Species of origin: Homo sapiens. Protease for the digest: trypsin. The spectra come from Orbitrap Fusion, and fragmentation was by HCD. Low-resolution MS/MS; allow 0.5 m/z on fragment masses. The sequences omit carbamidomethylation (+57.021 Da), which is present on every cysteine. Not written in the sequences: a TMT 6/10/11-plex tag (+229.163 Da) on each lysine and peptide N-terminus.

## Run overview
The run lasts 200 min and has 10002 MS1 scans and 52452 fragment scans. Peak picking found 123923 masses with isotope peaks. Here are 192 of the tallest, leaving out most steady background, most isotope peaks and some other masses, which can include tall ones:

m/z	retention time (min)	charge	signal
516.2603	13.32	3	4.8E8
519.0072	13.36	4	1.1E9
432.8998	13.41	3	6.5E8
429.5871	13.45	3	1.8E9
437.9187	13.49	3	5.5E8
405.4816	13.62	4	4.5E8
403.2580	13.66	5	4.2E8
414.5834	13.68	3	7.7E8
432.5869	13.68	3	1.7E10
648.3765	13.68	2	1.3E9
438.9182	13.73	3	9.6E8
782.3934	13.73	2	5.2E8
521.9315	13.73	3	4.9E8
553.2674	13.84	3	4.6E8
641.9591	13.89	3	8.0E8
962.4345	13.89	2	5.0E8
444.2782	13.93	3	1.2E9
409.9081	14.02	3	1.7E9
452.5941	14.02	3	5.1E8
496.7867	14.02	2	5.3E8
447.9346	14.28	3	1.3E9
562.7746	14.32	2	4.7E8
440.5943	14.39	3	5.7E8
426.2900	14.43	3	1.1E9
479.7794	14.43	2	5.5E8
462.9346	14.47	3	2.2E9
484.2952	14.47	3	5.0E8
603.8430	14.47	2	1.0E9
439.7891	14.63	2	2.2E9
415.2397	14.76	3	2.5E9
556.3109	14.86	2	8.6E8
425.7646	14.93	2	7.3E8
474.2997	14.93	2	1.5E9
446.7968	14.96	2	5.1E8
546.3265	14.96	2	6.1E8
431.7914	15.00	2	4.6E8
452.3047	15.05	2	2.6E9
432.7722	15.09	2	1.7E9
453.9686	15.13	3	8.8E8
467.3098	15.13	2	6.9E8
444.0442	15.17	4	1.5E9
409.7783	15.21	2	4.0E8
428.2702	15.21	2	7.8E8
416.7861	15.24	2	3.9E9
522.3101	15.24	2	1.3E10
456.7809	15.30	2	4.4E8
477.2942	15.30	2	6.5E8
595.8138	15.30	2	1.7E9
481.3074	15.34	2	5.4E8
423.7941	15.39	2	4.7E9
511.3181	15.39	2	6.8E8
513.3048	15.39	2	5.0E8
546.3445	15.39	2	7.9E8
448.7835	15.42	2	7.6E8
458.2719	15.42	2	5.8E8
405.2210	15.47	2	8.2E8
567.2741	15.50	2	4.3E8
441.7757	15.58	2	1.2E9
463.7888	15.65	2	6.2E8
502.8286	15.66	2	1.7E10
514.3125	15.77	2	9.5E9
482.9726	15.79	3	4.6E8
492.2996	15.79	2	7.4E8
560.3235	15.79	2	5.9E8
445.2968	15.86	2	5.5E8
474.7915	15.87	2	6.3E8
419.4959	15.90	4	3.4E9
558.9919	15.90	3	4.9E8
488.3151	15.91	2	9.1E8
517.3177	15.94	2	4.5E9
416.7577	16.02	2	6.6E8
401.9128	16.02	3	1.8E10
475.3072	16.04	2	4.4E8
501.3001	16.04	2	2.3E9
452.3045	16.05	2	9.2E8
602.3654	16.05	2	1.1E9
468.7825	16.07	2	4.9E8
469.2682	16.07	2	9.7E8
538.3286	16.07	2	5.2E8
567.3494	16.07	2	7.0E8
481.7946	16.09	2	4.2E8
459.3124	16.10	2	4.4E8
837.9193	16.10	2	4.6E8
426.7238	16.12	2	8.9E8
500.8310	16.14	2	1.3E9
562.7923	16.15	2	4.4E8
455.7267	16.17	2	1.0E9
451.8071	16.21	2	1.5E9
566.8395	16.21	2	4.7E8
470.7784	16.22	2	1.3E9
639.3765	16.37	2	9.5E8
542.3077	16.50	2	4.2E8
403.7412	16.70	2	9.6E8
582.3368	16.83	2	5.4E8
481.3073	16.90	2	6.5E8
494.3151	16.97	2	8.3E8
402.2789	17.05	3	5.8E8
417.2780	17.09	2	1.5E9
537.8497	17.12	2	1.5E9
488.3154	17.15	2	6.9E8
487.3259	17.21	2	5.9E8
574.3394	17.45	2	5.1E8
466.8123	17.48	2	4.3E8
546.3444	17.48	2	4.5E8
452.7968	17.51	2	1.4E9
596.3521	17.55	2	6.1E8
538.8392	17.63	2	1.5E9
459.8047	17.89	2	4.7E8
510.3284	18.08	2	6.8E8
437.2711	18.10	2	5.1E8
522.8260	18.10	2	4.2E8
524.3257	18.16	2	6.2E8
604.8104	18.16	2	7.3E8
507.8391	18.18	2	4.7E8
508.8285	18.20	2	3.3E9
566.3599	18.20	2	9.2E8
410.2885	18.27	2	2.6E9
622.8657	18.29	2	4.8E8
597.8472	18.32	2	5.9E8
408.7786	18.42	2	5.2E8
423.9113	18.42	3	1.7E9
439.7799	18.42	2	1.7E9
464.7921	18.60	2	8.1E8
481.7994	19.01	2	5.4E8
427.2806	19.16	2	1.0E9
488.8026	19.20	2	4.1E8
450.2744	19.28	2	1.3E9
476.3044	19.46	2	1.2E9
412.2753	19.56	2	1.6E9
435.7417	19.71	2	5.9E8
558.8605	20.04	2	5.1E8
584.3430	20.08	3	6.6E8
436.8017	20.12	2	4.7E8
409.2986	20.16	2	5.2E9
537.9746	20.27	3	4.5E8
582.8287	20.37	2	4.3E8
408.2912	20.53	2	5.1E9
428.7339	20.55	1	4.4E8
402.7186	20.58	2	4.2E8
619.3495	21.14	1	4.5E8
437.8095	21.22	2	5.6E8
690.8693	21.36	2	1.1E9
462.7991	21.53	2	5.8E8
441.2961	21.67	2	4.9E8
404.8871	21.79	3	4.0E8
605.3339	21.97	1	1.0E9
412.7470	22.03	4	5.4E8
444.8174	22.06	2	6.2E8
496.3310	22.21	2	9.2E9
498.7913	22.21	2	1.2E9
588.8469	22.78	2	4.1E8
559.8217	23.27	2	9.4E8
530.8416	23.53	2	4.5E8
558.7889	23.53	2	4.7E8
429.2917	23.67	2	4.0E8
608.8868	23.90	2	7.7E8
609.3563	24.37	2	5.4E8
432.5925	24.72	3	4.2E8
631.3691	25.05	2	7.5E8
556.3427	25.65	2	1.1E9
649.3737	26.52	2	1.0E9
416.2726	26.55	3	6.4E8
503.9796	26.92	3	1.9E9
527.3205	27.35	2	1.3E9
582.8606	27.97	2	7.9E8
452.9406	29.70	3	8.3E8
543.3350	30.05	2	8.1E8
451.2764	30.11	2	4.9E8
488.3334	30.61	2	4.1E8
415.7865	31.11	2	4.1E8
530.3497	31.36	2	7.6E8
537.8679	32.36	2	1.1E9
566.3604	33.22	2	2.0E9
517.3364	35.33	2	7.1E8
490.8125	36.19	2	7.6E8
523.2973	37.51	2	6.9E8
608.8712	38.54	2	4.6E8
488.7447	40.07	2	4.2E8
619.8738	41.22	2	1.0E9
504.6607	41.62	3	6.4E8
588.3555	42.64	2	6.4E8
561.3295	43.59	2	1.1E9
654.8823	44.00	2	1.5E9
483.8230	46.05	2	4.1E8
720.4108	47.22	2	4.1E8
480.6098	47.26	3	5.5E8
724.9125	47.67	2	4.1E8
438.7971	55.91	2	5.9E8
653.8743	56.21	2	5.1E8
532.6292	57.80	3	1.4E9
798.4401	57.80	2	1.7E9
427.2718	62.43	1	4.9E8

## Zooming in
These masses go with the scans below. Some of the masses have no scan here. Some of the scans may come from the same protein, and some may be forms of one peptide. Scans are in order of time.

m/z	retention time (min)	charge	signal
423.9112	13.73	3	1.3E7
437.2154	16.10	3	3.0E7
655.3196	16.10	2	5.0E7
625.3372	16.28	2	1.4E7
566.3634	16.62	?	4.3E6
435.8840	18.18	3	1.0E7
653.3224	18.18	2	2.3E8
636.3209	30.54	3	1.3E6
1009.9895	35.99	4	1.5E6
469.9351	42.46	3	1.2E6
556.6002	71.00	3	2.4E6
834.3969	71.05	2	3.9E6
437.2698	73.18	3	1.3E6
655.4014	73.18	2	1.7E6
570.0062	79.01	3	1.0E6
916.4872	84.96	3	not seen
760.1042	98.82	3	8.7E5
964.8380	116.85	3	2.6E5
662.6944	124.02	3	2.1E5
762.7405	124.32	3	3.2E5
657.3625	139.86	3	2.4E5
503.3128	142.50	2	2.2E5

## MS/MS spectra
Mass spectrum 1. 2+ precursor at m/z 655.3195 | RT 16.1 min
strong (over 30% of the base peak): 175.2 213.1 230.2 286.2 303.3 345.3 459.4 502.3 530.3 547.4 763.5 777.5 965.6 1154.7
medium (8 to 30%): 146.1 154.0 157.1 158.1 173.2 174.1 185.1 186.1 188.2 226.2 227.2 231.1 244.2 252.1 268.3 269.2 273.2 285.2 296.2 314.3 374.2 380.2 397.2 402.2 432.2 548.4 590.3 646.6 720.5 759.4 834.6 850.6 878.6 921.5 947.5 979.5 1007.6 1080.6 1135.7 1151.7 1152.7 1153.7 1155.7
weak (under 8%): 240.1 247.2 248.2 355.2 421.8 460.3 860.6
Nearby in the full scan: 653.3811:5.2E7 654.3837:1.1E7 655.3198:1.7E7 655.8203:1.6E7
Peptide: DGGAW[+3.9949]GTEQR
How sure: 90%
Marked peaks: y1 +R = 175.2, y2 +Q = 303.3, y3 +E = 432.2, y5 +GT = 590.3, y9 = 965.6, b1 +D = 345.3, b2 +G = 402.2, b3 +G = 459.4, b4 +A = 530.3, b5 +W[+3.9949] = 720.5, b6 +G = 777.5, b7 +T = 878.6, b8 +E = 1007.6, b9 +Q = 1135.7, y2-H2O = 285.2, y9-H2O = 947.5, b6-H2O = 759.4, b7-H2O = 860.6, a4 = 502.3, a8 = 979.5, prec-H2O++ = 646.6, b3 isotope = 460.3

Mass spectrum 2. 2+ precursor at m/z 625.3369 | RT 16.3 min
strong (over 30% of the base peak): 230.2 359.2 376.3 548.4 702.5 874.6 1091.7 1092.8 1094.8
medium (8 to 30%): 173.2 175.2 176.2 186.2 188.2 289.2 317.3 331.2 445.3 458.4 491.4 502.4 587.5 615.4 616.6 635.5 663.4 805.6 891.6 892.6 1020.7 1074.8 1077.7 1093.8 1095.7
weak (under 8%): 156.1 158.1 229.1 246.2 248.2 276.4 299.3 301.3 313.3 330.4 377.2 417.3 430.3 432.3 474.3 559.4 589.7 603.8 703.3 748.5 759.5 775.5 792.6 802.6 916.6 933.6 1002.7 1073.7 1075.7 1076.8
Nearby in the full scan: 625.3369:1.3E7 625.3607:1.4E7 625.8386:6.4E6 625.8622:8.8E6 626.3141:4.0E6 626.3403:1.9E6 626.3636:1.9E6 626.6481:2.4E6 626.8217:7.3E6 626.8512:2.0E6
Peptide: EVEDGDK
How sure: 95%
Marked peaks: y1 +K = 376.3, y2 +D = 491.4, y3 +G = 548.4, y4 +D = 663.4, y5 +E = 792.6, y6 +V = 891.6, b1 +E = 359.2, b2 +V = 458.4, b3 +E = 587.5, b4 +D = 702.5, b5 +G = 759.5, b6 +D = 874.6, y2-NH3 = 474.3, y5-NH3 = 775.5, a1 = 331.2, a2 = 430.3, a3 = 559.4, y1 isotope = 377.2, b4 isotope = 703.3

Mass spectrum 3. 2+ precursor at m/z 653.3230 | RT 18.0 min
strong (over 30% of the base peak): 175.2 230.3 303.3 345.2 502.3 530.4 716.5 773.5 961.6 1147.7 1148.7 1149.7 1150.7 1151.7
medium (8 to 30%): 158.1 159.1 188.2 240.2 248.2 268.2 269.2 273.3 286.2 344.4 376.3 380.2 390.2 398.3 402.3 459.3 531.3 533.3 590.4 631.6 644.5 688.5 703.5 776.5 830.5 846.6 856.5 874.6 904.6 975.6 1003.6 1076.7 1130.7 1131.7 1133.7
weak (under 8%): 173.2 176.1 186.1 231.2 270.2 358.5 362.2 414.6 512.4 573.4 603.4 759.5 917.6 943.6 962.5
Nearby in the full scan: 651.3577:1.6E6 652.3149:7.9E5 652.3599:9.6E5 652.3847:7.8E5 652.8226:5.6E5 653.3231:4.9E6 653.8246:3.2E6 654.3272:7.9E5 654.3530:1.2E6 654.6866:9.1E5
Relative to scan 1, the neutral mass is about 3.99 Da lighter. Recurring here: scan 1's b1, b2, b3, b4, y1, y2 and y5. Shifted by that mass: scan 1's b5 to 716.5, b6 to 773.5, b7 to 874.6, b8 to 1003.6, y9 to 961.6.
Peptide: DGGAWGTEQR
How sure: 99%
Marked peaks: y1 +R = 175.2, y2 +Q = 303.3, y4 +TE = 533.3, y5 +G = 590.4, y6 +W = 776.5, y8 +GA = 904.6, y9 +G = 961.6, b1 +D = 345.2, b2 +G = 402.3, b3 +G = 459.3, b4 +A = 530.4, b5 +W = 716.5, b6 +G = 773.5, b7 +T = 874.6, b8 +E = 1003.6, y1-NH3 = 158.1, y2-NH3 = 286.2, y5-NH3 = 573.4, y6-NH3 = 759.5, y7-NH3 = 830.5, y9-H2O = 943.6, b4-H2O = 512.4, b7-H2O = 856.5, a5 = 688.5, a8 = 975.6, prec-H2O++ = 644.5, immonium W = 159.1, b4 isotope = 531.3, y9 isotope = 962.5

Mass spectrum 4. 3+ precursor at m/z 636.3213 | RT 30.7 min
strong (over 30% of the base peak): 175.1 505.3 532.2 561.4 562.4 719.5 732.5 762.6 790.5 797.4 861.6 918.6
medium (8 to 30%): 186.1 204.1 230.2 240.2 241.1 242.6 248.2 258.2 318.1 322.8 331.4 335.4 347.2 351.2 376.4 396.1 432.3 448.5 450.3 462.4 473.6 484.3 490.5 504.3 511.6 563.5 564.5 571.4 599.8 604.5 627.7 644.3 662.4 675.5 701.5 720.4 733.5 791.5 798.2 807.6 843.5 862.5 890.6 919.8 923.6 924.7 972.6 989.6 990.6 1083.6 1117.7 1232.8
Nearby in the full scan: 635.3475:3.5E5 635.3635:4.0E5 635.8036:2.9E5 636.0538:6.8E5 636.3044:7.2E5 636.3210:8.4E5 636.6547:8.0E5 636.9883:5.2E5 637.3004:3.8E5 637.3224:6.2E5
Peptide: TTETGAQQEGIGGLCR
How sure: 99%
Marked peaks: y1 +R = 175.1, y2 +C = 335.4, y4 +GL = 505.3, y5 +G = 562.4, y6 +I = 675.5, y7 +G = 732.5, y8 +E = 861.6, y9 +Q = 989.6, y10 +Q = 1117.7, b1 +T = 331.4, b2 +T = 432.3, b3 +E = 561.4, b4 +T = 662.4, b5 +G = 719.5, b6 +A = 790.5, b7 +Q = 918.6, b10 +QEG = 1232.8, y8-H2O = 843.5, y9-NH3 = 972.6, b5-H2O = 701.5, y5 isotope = 563.5, b5 isotope = 720.4, y7 isotope = 733.5, b6 isotope = 791.5, y8 isotope = 862.5, b7 isotope = 919.8, y9 isotope = 990.6

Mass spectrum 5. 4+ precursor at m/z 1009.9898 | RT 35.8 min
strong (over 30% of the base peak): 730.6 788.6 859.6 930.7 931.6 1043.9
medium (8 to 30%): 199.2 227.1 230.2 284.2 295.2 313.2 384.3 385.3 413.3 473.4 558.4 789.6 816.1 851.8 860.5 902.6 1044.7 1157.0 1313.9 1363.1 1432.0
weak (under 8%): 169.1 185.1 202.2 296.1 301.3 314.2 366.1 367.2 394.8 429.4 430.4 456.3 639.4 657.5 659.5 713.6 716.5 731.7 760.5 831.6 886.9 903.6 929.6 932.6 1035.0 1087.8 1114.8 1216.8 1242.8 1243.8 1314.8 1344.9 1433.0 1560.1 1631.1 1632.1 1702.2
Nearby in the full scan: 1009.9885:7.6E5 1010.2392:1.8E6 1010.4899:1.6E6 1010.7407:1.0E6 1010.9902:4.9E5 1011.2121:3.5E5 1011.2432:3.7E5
Peptide: AQETEAAPSQAPADEPEPESAAAQSQENQDTRPK
How sure: 99%
Marked peaks: y2 +PK = 473.4, y4 +TR = 730.6, y4++ = 366.1, y7 +NQD = 1087.8, y8 +E = 1216.8, y9 +Q = 1344.9, y10 +S = 1432.0, y10++ = 716.5, y11 +Q = 1560.1, y12 +A = 1631.1, y12++ = 816.1, y13++ +A = 851.8, y17++ = 1043.9, y19++ +PE = 1157.0, y23++ = 1363.1, b1 +A = 301.3, b2 +Q = 429.4, b3 +E = 558.4, b4 +T = 659.5, b5 +E = 788.6, b5++ = 394.8, b6 +A = 859.6, b7 +A = 930.7, b9 +PS = 1114.8, b10 +Q = 1242.8, b11 +A = 1313.9, b11++ = 657.5, y4-NH3 = 713.6, a5 = 760.5, a6 = 831.6, a7 = 902.6, y4 isotope = 731.7, b5 isotope = 789.6, b6 isotope = 860.5, b7 isotope = 931.6, b10 isotope = 1243.8, b11 isotope = 1314.8, y10 isotope = 1433.0, y12 isotope = 1632.1

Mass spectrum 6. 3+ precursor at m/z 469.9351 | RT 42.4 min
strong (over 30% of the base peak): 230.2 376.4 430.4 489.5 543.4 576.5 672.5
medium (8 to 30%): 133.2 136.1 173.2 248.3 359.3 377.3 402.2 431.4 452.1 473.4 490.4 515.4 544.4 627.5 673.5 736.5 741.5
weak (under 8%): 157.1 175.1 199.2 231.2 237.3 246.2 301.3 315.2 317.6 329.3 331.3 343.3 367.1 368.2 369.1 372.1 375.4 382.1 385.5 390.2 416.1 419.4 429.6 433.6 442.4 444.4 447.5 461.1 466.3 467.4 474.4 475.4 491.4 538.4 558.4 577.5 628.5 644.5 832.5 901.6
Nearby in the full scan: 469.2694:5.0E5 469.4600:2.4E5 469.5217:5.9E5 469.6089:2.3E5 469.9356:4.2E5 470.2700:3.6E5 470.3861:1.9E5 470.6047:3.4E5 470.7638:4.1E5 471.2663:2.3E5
Peptide: EALECSLK
How sure: 99%
Marked peaks: y1 +K = 376.4, y2 +L = 489.5, y3 +S = 576.5, y4 +C = 736.5, b1 +E = 359.3, b2 +A = 430.4, b3 +L = 543.4, b4 +E = 672.5, b5 +C = 832.5, y3-H2O = 558.4, a1 = 331.3, a3 = 515.4, y1 isotope = 377.3, b2 isotope = 431.4, y2 isotope = 490.4, b3 isotope = 544.4, y3 isotope = 577.5, b4 isotope = 673.5

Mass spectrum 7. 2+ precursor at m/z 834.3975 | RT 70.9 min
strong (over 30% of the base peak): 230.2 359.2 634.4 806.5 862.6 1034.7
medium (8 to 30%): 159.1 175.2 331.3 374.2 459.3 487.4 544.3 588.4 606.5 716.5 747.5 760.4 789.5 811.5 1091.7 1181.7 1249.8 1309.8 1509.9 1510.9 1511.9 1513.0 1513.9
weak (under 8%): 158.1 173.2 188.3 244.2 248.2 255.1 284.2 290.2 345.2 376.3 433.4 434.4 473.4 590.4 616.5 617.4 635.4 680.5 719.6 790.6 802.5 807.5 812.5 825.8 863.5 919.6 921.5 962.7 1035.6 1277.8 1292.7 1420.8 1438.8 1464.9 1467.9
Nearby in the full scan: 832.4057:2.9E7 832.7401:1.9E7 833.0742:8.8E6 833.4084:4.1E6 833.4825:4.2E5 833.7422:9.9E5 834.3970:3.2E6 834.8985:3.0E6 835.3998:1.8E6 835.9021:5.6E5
Peptide: EQFLDGDGWTS[+27.9949]R
How sure: 85%
Also possible: anything else (confidence 15%)
Marked peaks: y1 +R = 175.2, y2 +S[+27.9949] = 290.2, y7 = 806.5, y8 +D = 921.5, y10 +FL = 1181.7, y11 +Q = 1309.8, b1 +E = 359.2, b2 +Q = 487.4, b4 +FL = 747.5, b5 +D = 862.6, b6 +G = 919.6, b8 +DG = 1091.7, b9 +W = 1277.8, y1-NH3 = 158.1, y3-NH3 = 374.2, y7-NH3 = 789.5, y11-NH3 = 1292.7, a1 = 331.3, a2 = 459.3, a3 = 606.5, a4 = 719.6, a9 = 1249.8, y5 or b3 = 634.4, y9 or b7 = 1034.7, immonium W = 159.1, y7-NH3 isotope = 790.6, y7 isotope = 807.5, b5 isotope = 863.5

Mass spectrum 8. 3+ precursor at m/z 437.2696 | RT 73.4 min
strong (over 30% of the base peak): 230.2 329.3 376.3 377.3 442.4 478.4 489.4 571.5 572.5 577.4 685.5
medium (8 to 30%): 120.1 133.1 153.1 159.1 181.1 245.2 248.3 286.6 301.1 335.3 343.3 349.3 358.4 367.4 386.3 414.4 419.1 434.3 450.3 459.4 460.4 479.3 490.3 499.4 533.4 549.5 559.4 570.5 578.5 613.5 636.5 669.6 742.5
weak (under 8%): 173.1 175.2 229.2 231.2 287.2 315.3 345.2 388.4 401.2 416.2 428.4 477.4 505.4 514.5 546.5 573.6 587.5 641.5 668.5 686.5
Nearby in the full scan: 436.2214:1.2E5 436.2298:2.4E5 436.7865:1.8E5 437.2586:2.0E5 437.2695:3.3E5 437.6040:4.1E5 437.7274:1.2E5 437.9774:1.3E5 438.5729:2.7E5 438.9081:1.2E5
Peptide: FTVPM[+15.9949]LK
How sure: 99%
Marked peaks: y1 +K = 376.3, y2 +L = 489.4, y2++ = 245.2, y3 +M[+15.9949] = 636.5, y4++ +P = 367.4, b2 +FT = 478.4, b3 +V = 577.4, b2-H2O = 460.4, b3-H2O = 559.4, a1 = 349.3, a2 = 450.3, a3 = 549.5, immonium F = 120.1, b2 isotope = 479.3, y2 isotope = 490.3, b3 isotope = 578.5

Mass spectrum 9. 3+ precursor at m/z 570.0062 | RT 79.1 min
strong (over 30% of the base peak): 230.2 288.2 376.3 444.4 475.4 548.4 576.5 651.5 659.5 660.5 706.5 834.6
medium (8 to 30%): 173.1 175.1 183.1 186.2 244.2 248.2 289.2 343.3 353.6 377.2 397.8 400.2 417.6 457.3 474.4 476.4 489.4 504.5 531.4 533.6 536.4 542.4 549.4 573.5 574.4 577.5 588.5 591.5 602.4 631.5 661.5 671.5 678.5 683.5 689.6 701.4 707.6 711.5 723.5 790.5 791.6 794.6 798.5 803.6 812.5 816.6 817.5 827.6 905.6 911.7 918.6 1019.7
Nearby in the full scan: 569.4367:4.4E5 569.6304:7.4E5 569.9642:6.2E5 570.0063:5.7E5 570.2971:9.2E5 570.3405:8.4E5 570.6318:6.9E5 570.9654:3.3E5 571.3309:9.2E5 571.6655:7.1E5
Peptide: ITFDQANLTVK
How sure: 99%
Marked peaks: y1 +K = 376.3, y2 +V = 475.4, y3 +T = 576.5, y4 +L = 689.6, y5 +N = 803.6, y10++ = 683.5, b1 +I = 343.3, b2 +T = 444.4, b3 +F = 591.5, b4 +D = 706.5, b5 +Q = 834.6, b6 +A = 905.6, b7 +N = 1019.7, b3-H2O = 573.5, a4 = 678.5, y1 isotope = 377.2, y2 isotope = 476.4, y3 isotope = 577.5, b4 isotope = 707.6

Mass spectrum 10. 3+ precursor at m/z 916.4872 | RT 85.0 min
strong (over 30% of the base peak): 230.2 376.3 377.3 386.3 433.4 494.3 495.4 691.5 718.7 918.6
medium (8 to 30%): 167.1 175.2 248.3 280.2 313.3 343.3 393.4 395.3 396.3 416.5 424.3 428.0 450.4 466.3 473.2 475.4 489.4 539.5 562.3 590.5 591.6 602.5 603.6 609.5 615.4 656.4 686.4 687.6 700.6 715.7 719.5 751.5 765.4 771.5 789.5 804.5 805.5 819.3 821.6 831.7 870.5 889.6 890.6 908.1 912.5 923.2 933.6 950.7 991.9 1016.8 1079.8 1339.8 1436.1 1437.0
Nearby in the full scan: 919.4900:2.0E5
Peptide: no reliable match

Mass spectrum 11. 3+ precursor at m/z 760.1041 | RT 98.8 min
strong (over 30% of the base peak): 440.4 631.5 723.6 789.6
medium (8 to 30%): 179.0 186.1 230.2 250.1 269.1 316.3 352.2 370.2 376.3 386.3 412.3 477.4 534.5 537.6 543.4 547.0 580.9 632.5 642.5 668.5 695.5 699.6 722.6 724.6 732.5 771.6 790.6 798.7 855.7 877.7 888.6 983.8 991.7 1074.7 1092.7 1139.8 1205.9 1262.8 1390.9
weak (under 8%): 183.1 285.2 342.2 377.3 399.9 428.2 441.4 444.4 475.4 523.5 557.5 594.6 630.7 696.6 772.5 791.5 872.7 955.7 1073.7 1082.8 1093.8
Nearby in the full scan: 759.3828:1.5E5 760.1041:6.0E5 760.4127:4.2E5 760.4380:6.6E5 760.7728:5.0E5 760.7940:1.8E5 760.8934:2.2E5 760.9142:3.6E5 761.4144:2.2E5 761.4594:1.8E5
Peptide: PLPWPGNTLGQVGTPGTK
How sure: 99%
Marked peaks: y1 +K = 376.3, y2 +T = 477.4, y3 +G = 534.5, y4 +P = 631.5, y4++ = 316.3, y5 +T = 732.5, y6 +G = 789.6, y7 +V = 888.6, y9 +GQ = 1073.7, y9++ = 537.6, b2 +PL = 440.4, b4 +PW = 723.6, b6 +PG = 877.7, b7 +N = 991.7, b8 +T = 1092.7, b8++ = 547.0, b9 +L = 1205.9, b10 +G = 1262.8, b11 +Q = 1390.9, y6-H2O = 771.6, b8-H2O = 1074.7, a2 = 412.3, a4 = 695.5, y1 isotope = 377.3, b2 isotope = 441.4, y4 isotope = 632.5, b4 isotope = 724.6, y6-H2O isotope = 772.5, y6 isotope = 790.6, b8 isotope = 1093.8

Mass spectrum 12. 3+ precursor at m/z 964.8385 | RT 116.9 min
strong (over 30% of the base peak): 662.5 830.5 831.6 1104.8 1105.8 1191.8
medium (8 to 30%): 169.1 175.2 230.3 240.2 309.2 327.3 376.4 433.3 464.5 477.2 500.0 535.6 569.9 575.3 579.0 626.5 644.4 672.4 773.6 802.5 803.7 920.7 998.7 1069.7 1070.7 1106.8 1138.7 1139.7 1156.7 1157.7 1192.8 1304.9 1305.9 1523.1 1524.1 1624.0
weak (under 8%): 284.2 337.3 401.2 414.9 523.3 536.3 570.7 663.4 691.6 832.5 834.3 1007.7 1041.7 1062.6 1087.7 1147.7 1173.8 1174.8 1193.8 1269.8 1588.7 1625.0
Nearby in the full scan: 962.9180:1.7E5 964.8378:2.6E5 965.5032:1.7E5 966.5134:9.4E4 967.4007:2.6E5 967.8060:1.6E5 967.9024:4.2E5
Peptide: GNSSSPAPAASITSMLSPSFTPTSVIR
How sure: 99%
Marked peaks: y1 +R = 175.2, y6 = 672.4, y7 +T = 773.6, y8 +F = 920.7, y9 +S = 1007.7, y10 +P = 1104.8, y11 +S = 1191.8, y12 +L = 1304.9, y15 +TSM = 1624.0, b5 = 662.5, b7 +PA = 830.5, b8++ +P = 464.5, b9 +A = 998.7, b9++ = 500.0, b10 +A = 1069.7, b10++ = 535.6, b11 +S = 1156.7, b11++ = 579.0, b12 +I = 1269.8, y10-NH3 = 1087.7, y11-H2O = 1173.8, y11-NH3 = 1174.8, y15-H2O++ = 803.7, b5-H2O = 644.4, b11-H2O = 1138.7, a10 = 1041.7, b5 isotope = 663.4, b7 isotope = 831.6, b10 isotope = 1070.7, y10 isotope = 1105.8, y11 isotope = 1192.8, y12 isotope = 1305.9, y15 isotope = 1625.0

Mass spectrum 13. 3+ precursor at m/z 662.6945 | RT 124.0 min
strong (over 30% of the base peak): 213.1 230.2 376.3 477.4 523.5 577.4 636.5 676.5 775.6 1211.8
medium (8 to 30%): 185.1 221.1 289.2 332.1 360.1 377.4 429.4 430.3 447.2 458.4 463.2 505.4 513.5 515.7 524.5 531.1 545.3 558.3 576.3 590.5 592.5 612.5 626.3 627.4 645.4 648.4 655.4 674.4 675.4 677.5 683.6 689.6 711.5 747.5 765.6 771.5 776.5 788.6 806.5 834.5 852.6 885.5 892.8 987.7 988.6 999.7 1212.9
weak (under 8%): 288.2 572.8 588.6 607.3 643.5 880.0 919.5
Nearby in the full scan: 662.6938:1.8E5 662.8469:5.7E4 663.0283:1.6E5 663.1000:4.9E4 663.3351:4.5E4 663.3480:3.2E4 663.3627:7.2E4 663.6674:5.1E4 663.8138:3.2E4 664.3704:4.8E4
Peptide: AEM[+15.9949]VVPDFSELFK
How sure: 99%
Marked peaks: y1 +K = 376.3, y2 +F = 523.5, y3 +L = 636.5, y4 +E = 765.6, y5 +S = 852.6, y6 +F = 999.7, y8 +PD = 1211.8, b2 +AE = 430.3, b3 +M[+15.9949] = 577.4, b4 +V = 676.5, b5 +V = 775.6, b7 +PD = 987.7, y2-H2O = 505.4, y4-H2O or a5 = 747.5, y12-H2O++ or y5-H2O = 834.5, y1 isotope = 377.4, y2 isotope = 524.5, b4 isotope = 677.5, b5 isotope = 776.5, y8 isotope = 1212.9

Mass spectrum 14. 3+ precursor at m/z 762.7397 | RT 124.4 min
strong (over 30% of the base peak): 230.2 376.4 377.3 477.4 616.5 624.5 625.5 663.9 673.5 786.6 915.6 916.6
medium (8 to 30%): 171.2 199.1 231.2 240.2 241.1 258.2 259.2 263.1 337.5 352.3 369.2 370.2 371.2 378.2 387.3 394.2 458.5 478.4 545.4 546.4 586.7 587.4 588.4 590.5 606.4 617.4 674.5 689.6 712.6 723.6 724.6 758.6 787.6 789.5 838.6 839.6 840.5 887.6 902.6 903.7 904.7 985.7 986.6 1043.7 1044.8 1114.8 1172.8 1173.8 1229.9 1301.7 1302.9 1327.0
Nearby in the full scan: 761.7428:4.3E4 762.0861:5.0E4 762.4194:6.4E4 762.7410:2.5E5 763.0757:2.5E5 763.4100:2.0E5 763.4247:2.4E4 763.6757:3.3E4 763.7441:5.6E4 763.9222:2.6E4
Peptide: FPAAGLEQEEFDVFTK
How sure: 99%
Marked peaks: y1 +K = 376.4, y2 +T = 477.4, y3 +F = 624.5, y4 +V = 723.6, y5 +D = 838.6, y6 +F = 985.7, y7 +E = 1114.8, b3 +FPA = 545.4, b4 +A = 616.5, b5 +G = 673.5, b6 +L = 786.6, b7 +E = 915.6, b8 +Q = 1043.7, b9 +E = 1172.8, b10 +E = 1301.7, a4 = 588.4, a6 = 758.6, a7 = 887.6, y2 isotope = 478.4, b3 isotope = 546.4, b4 isotope = 617.4, y3 isotope = 625.5, b5 isotope = 674.5, y4 isotope = 724.6, b6 isotope = 787.6, y5 isotope = 839.6, b7 isotope = 916.6, b8 isotope = 1044.8, b10 isotope = 1302.9

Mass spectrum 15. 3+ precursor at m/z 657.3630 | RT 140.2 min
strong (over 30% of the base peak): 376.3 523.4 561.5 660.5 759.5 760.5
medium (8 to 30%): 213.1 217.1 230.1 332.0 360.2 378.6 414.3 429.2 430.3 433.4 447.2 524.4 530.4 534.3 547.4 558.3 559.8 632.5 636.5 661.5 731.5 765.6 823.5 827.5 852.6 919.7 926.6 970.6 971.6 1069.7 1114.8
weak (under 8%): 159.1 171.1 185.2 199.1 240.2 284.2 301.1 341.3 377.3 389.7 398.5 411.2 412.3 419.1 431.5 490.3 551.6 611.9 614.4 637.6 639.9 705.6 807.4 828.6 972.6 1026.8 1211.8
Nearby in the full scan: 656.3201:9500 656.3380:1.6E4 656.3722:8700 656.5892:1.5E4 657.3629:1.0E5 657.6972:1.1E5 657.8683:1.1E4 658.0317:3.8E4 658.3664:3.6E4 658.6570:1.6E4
Against scan 13, this peptide measures about 15.99 Da lighter. The peaks in common include scan 13's b2, y1, y2, y3, y4, y5 and y8. Shifted by that mass: that scan's b3 to 561.5, b4 to 660.5, b5 to 759.5.
Peptide: AEMVVPDFSELFK
How sure: 99%
Marked peaks: y1 +K = 376.3, y2 +F = 523.4, y3 +L = 636.5, y4 +E = 765.6, y5 +S = 852.6, y7 +DF = 1114.8, y8 +P = 1211.8, y10++ +VV = 705.6, b1 +A = 301.1, b2 +E = 430.3, b3 +M = 561.5, b4 +V = 660.5, b5 +V = 759.5, b6++ +P = 429.2, b8++ +DF = 559.8, a4 = 632.5, a5 = 731.5, y1 isotope = 377.3, y2 isotope = 524.4, y3 isotope = 637.6, b4 isotope = 661.5, b5 isotope = 760.5

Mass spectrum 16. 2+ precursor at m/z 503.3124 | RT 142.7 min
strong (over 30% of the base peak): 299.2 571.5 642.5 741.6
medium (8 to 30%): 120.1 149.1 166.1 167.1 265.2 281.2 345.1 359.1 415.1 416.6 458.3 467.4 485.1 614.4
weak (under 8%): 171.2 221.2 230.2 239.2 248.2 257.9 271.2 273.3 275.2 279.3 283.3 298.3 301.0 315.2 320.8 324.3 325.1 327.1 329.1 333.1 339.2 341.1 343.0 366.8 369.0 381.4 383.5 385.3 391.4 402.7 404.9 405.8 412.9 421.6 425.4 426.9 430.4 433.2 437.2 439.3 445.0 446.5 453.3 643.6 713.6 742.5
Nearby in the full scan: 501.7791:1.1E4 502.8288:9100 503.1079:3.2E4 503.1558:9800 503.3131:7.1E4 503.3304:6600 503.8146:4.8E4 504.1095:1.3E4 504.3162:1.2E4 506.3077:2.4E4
Peptide: DLLAVVF
How sure: 99%
Marked peaks: y1 +F = 166.1, y2 +V = 265.2, b1 +D = 345.1, b2 +L = 458.3, b3 +L = 571.5, b4 +A = 642.5, b5 +V = 741.6, y1-NH3 = 149.1, a2 = 430.4, a4 = 614.4, immonium F = 120.1, b4 isotope = 643.6, b5 isotope = 742.5

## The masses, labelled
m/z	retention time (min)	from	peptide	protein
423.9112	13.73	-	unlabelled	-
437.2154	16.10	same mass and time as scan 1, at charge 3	DGGAW[+3.9949]GTEQR	LGALS1
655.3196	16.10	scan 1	DGGAW[+3.9949]GTEQR	LGALS1
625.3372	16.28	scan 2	EVEDGDK	CUL4A
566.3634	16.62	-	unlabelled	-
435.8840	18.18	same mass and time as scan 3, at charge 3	DGGAWGTEQR	LGALS1
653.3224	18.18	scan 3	DGGAWGTEQR	LGALS1
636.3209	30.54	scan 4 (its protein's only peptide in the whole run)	TTETGAQQEGIGGLCR	LAT2 (rests on one peptide)
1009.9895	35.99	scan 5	AQETEAAPSQAPADEPEPESAAAQSQENQDTRPK	MAGED2
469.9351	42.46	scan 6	EALECSLK	ATP13A1
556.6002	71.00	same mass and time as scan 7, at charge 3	EQFLDGDGWTS[+27.9949]R	CALR
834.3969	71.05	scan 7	EQFLDGDGWTS[+27.9949]R	CALR
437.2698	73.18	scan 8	FTVPM[+15.9949]LK	XRCC6
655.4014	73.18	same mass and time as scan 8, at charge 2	FTVPM[+15.9949]LK	XRCC6
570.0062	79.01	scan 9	ITFDQANLTVK	LGALS1
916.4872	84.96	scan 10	unlabelled	-
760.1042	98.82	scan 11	PLPWPGNTLGQVGTPGTK	GHDC
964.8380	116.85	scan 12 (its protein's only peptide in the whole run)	GNSSSPAPAASITSMLSPSFTPTSVIR	EIF4ENIF1 (rests on one peptide)
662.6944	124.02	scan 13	AEM[+15.9949]VVPDFSELFK	ATP13A1
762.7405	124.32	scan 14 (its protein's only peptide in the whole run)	FPAAGLEQEEFDVFTK	BMP2K (rests on one peptide)
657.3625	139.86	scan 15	AEMVVPDFSELFK	ATP13A1
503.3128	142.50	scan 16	DLLAVVF	XRCC6

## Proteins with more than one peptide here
- Scans 1, 3 and 9: 2 peptides of Galectin-1 (LGALS1, P09382). These scans cover residues 65-74 and 90-100 of its 135 residues.
- Scans 6, 13 and 15: 2 peptides of Endoplasmic reticulum transmembrane helix translocase (ATP13A1, Q9HD20). These scans cover residues 227-239 and 707-714 of its 1204 residues.
- Scans 8 and 16: 2 peptides of X-ray repair cross-complementing protein 6 (XRCC6, P12956). These scans cover residues 81-87 and 576-582 of its 609 residues.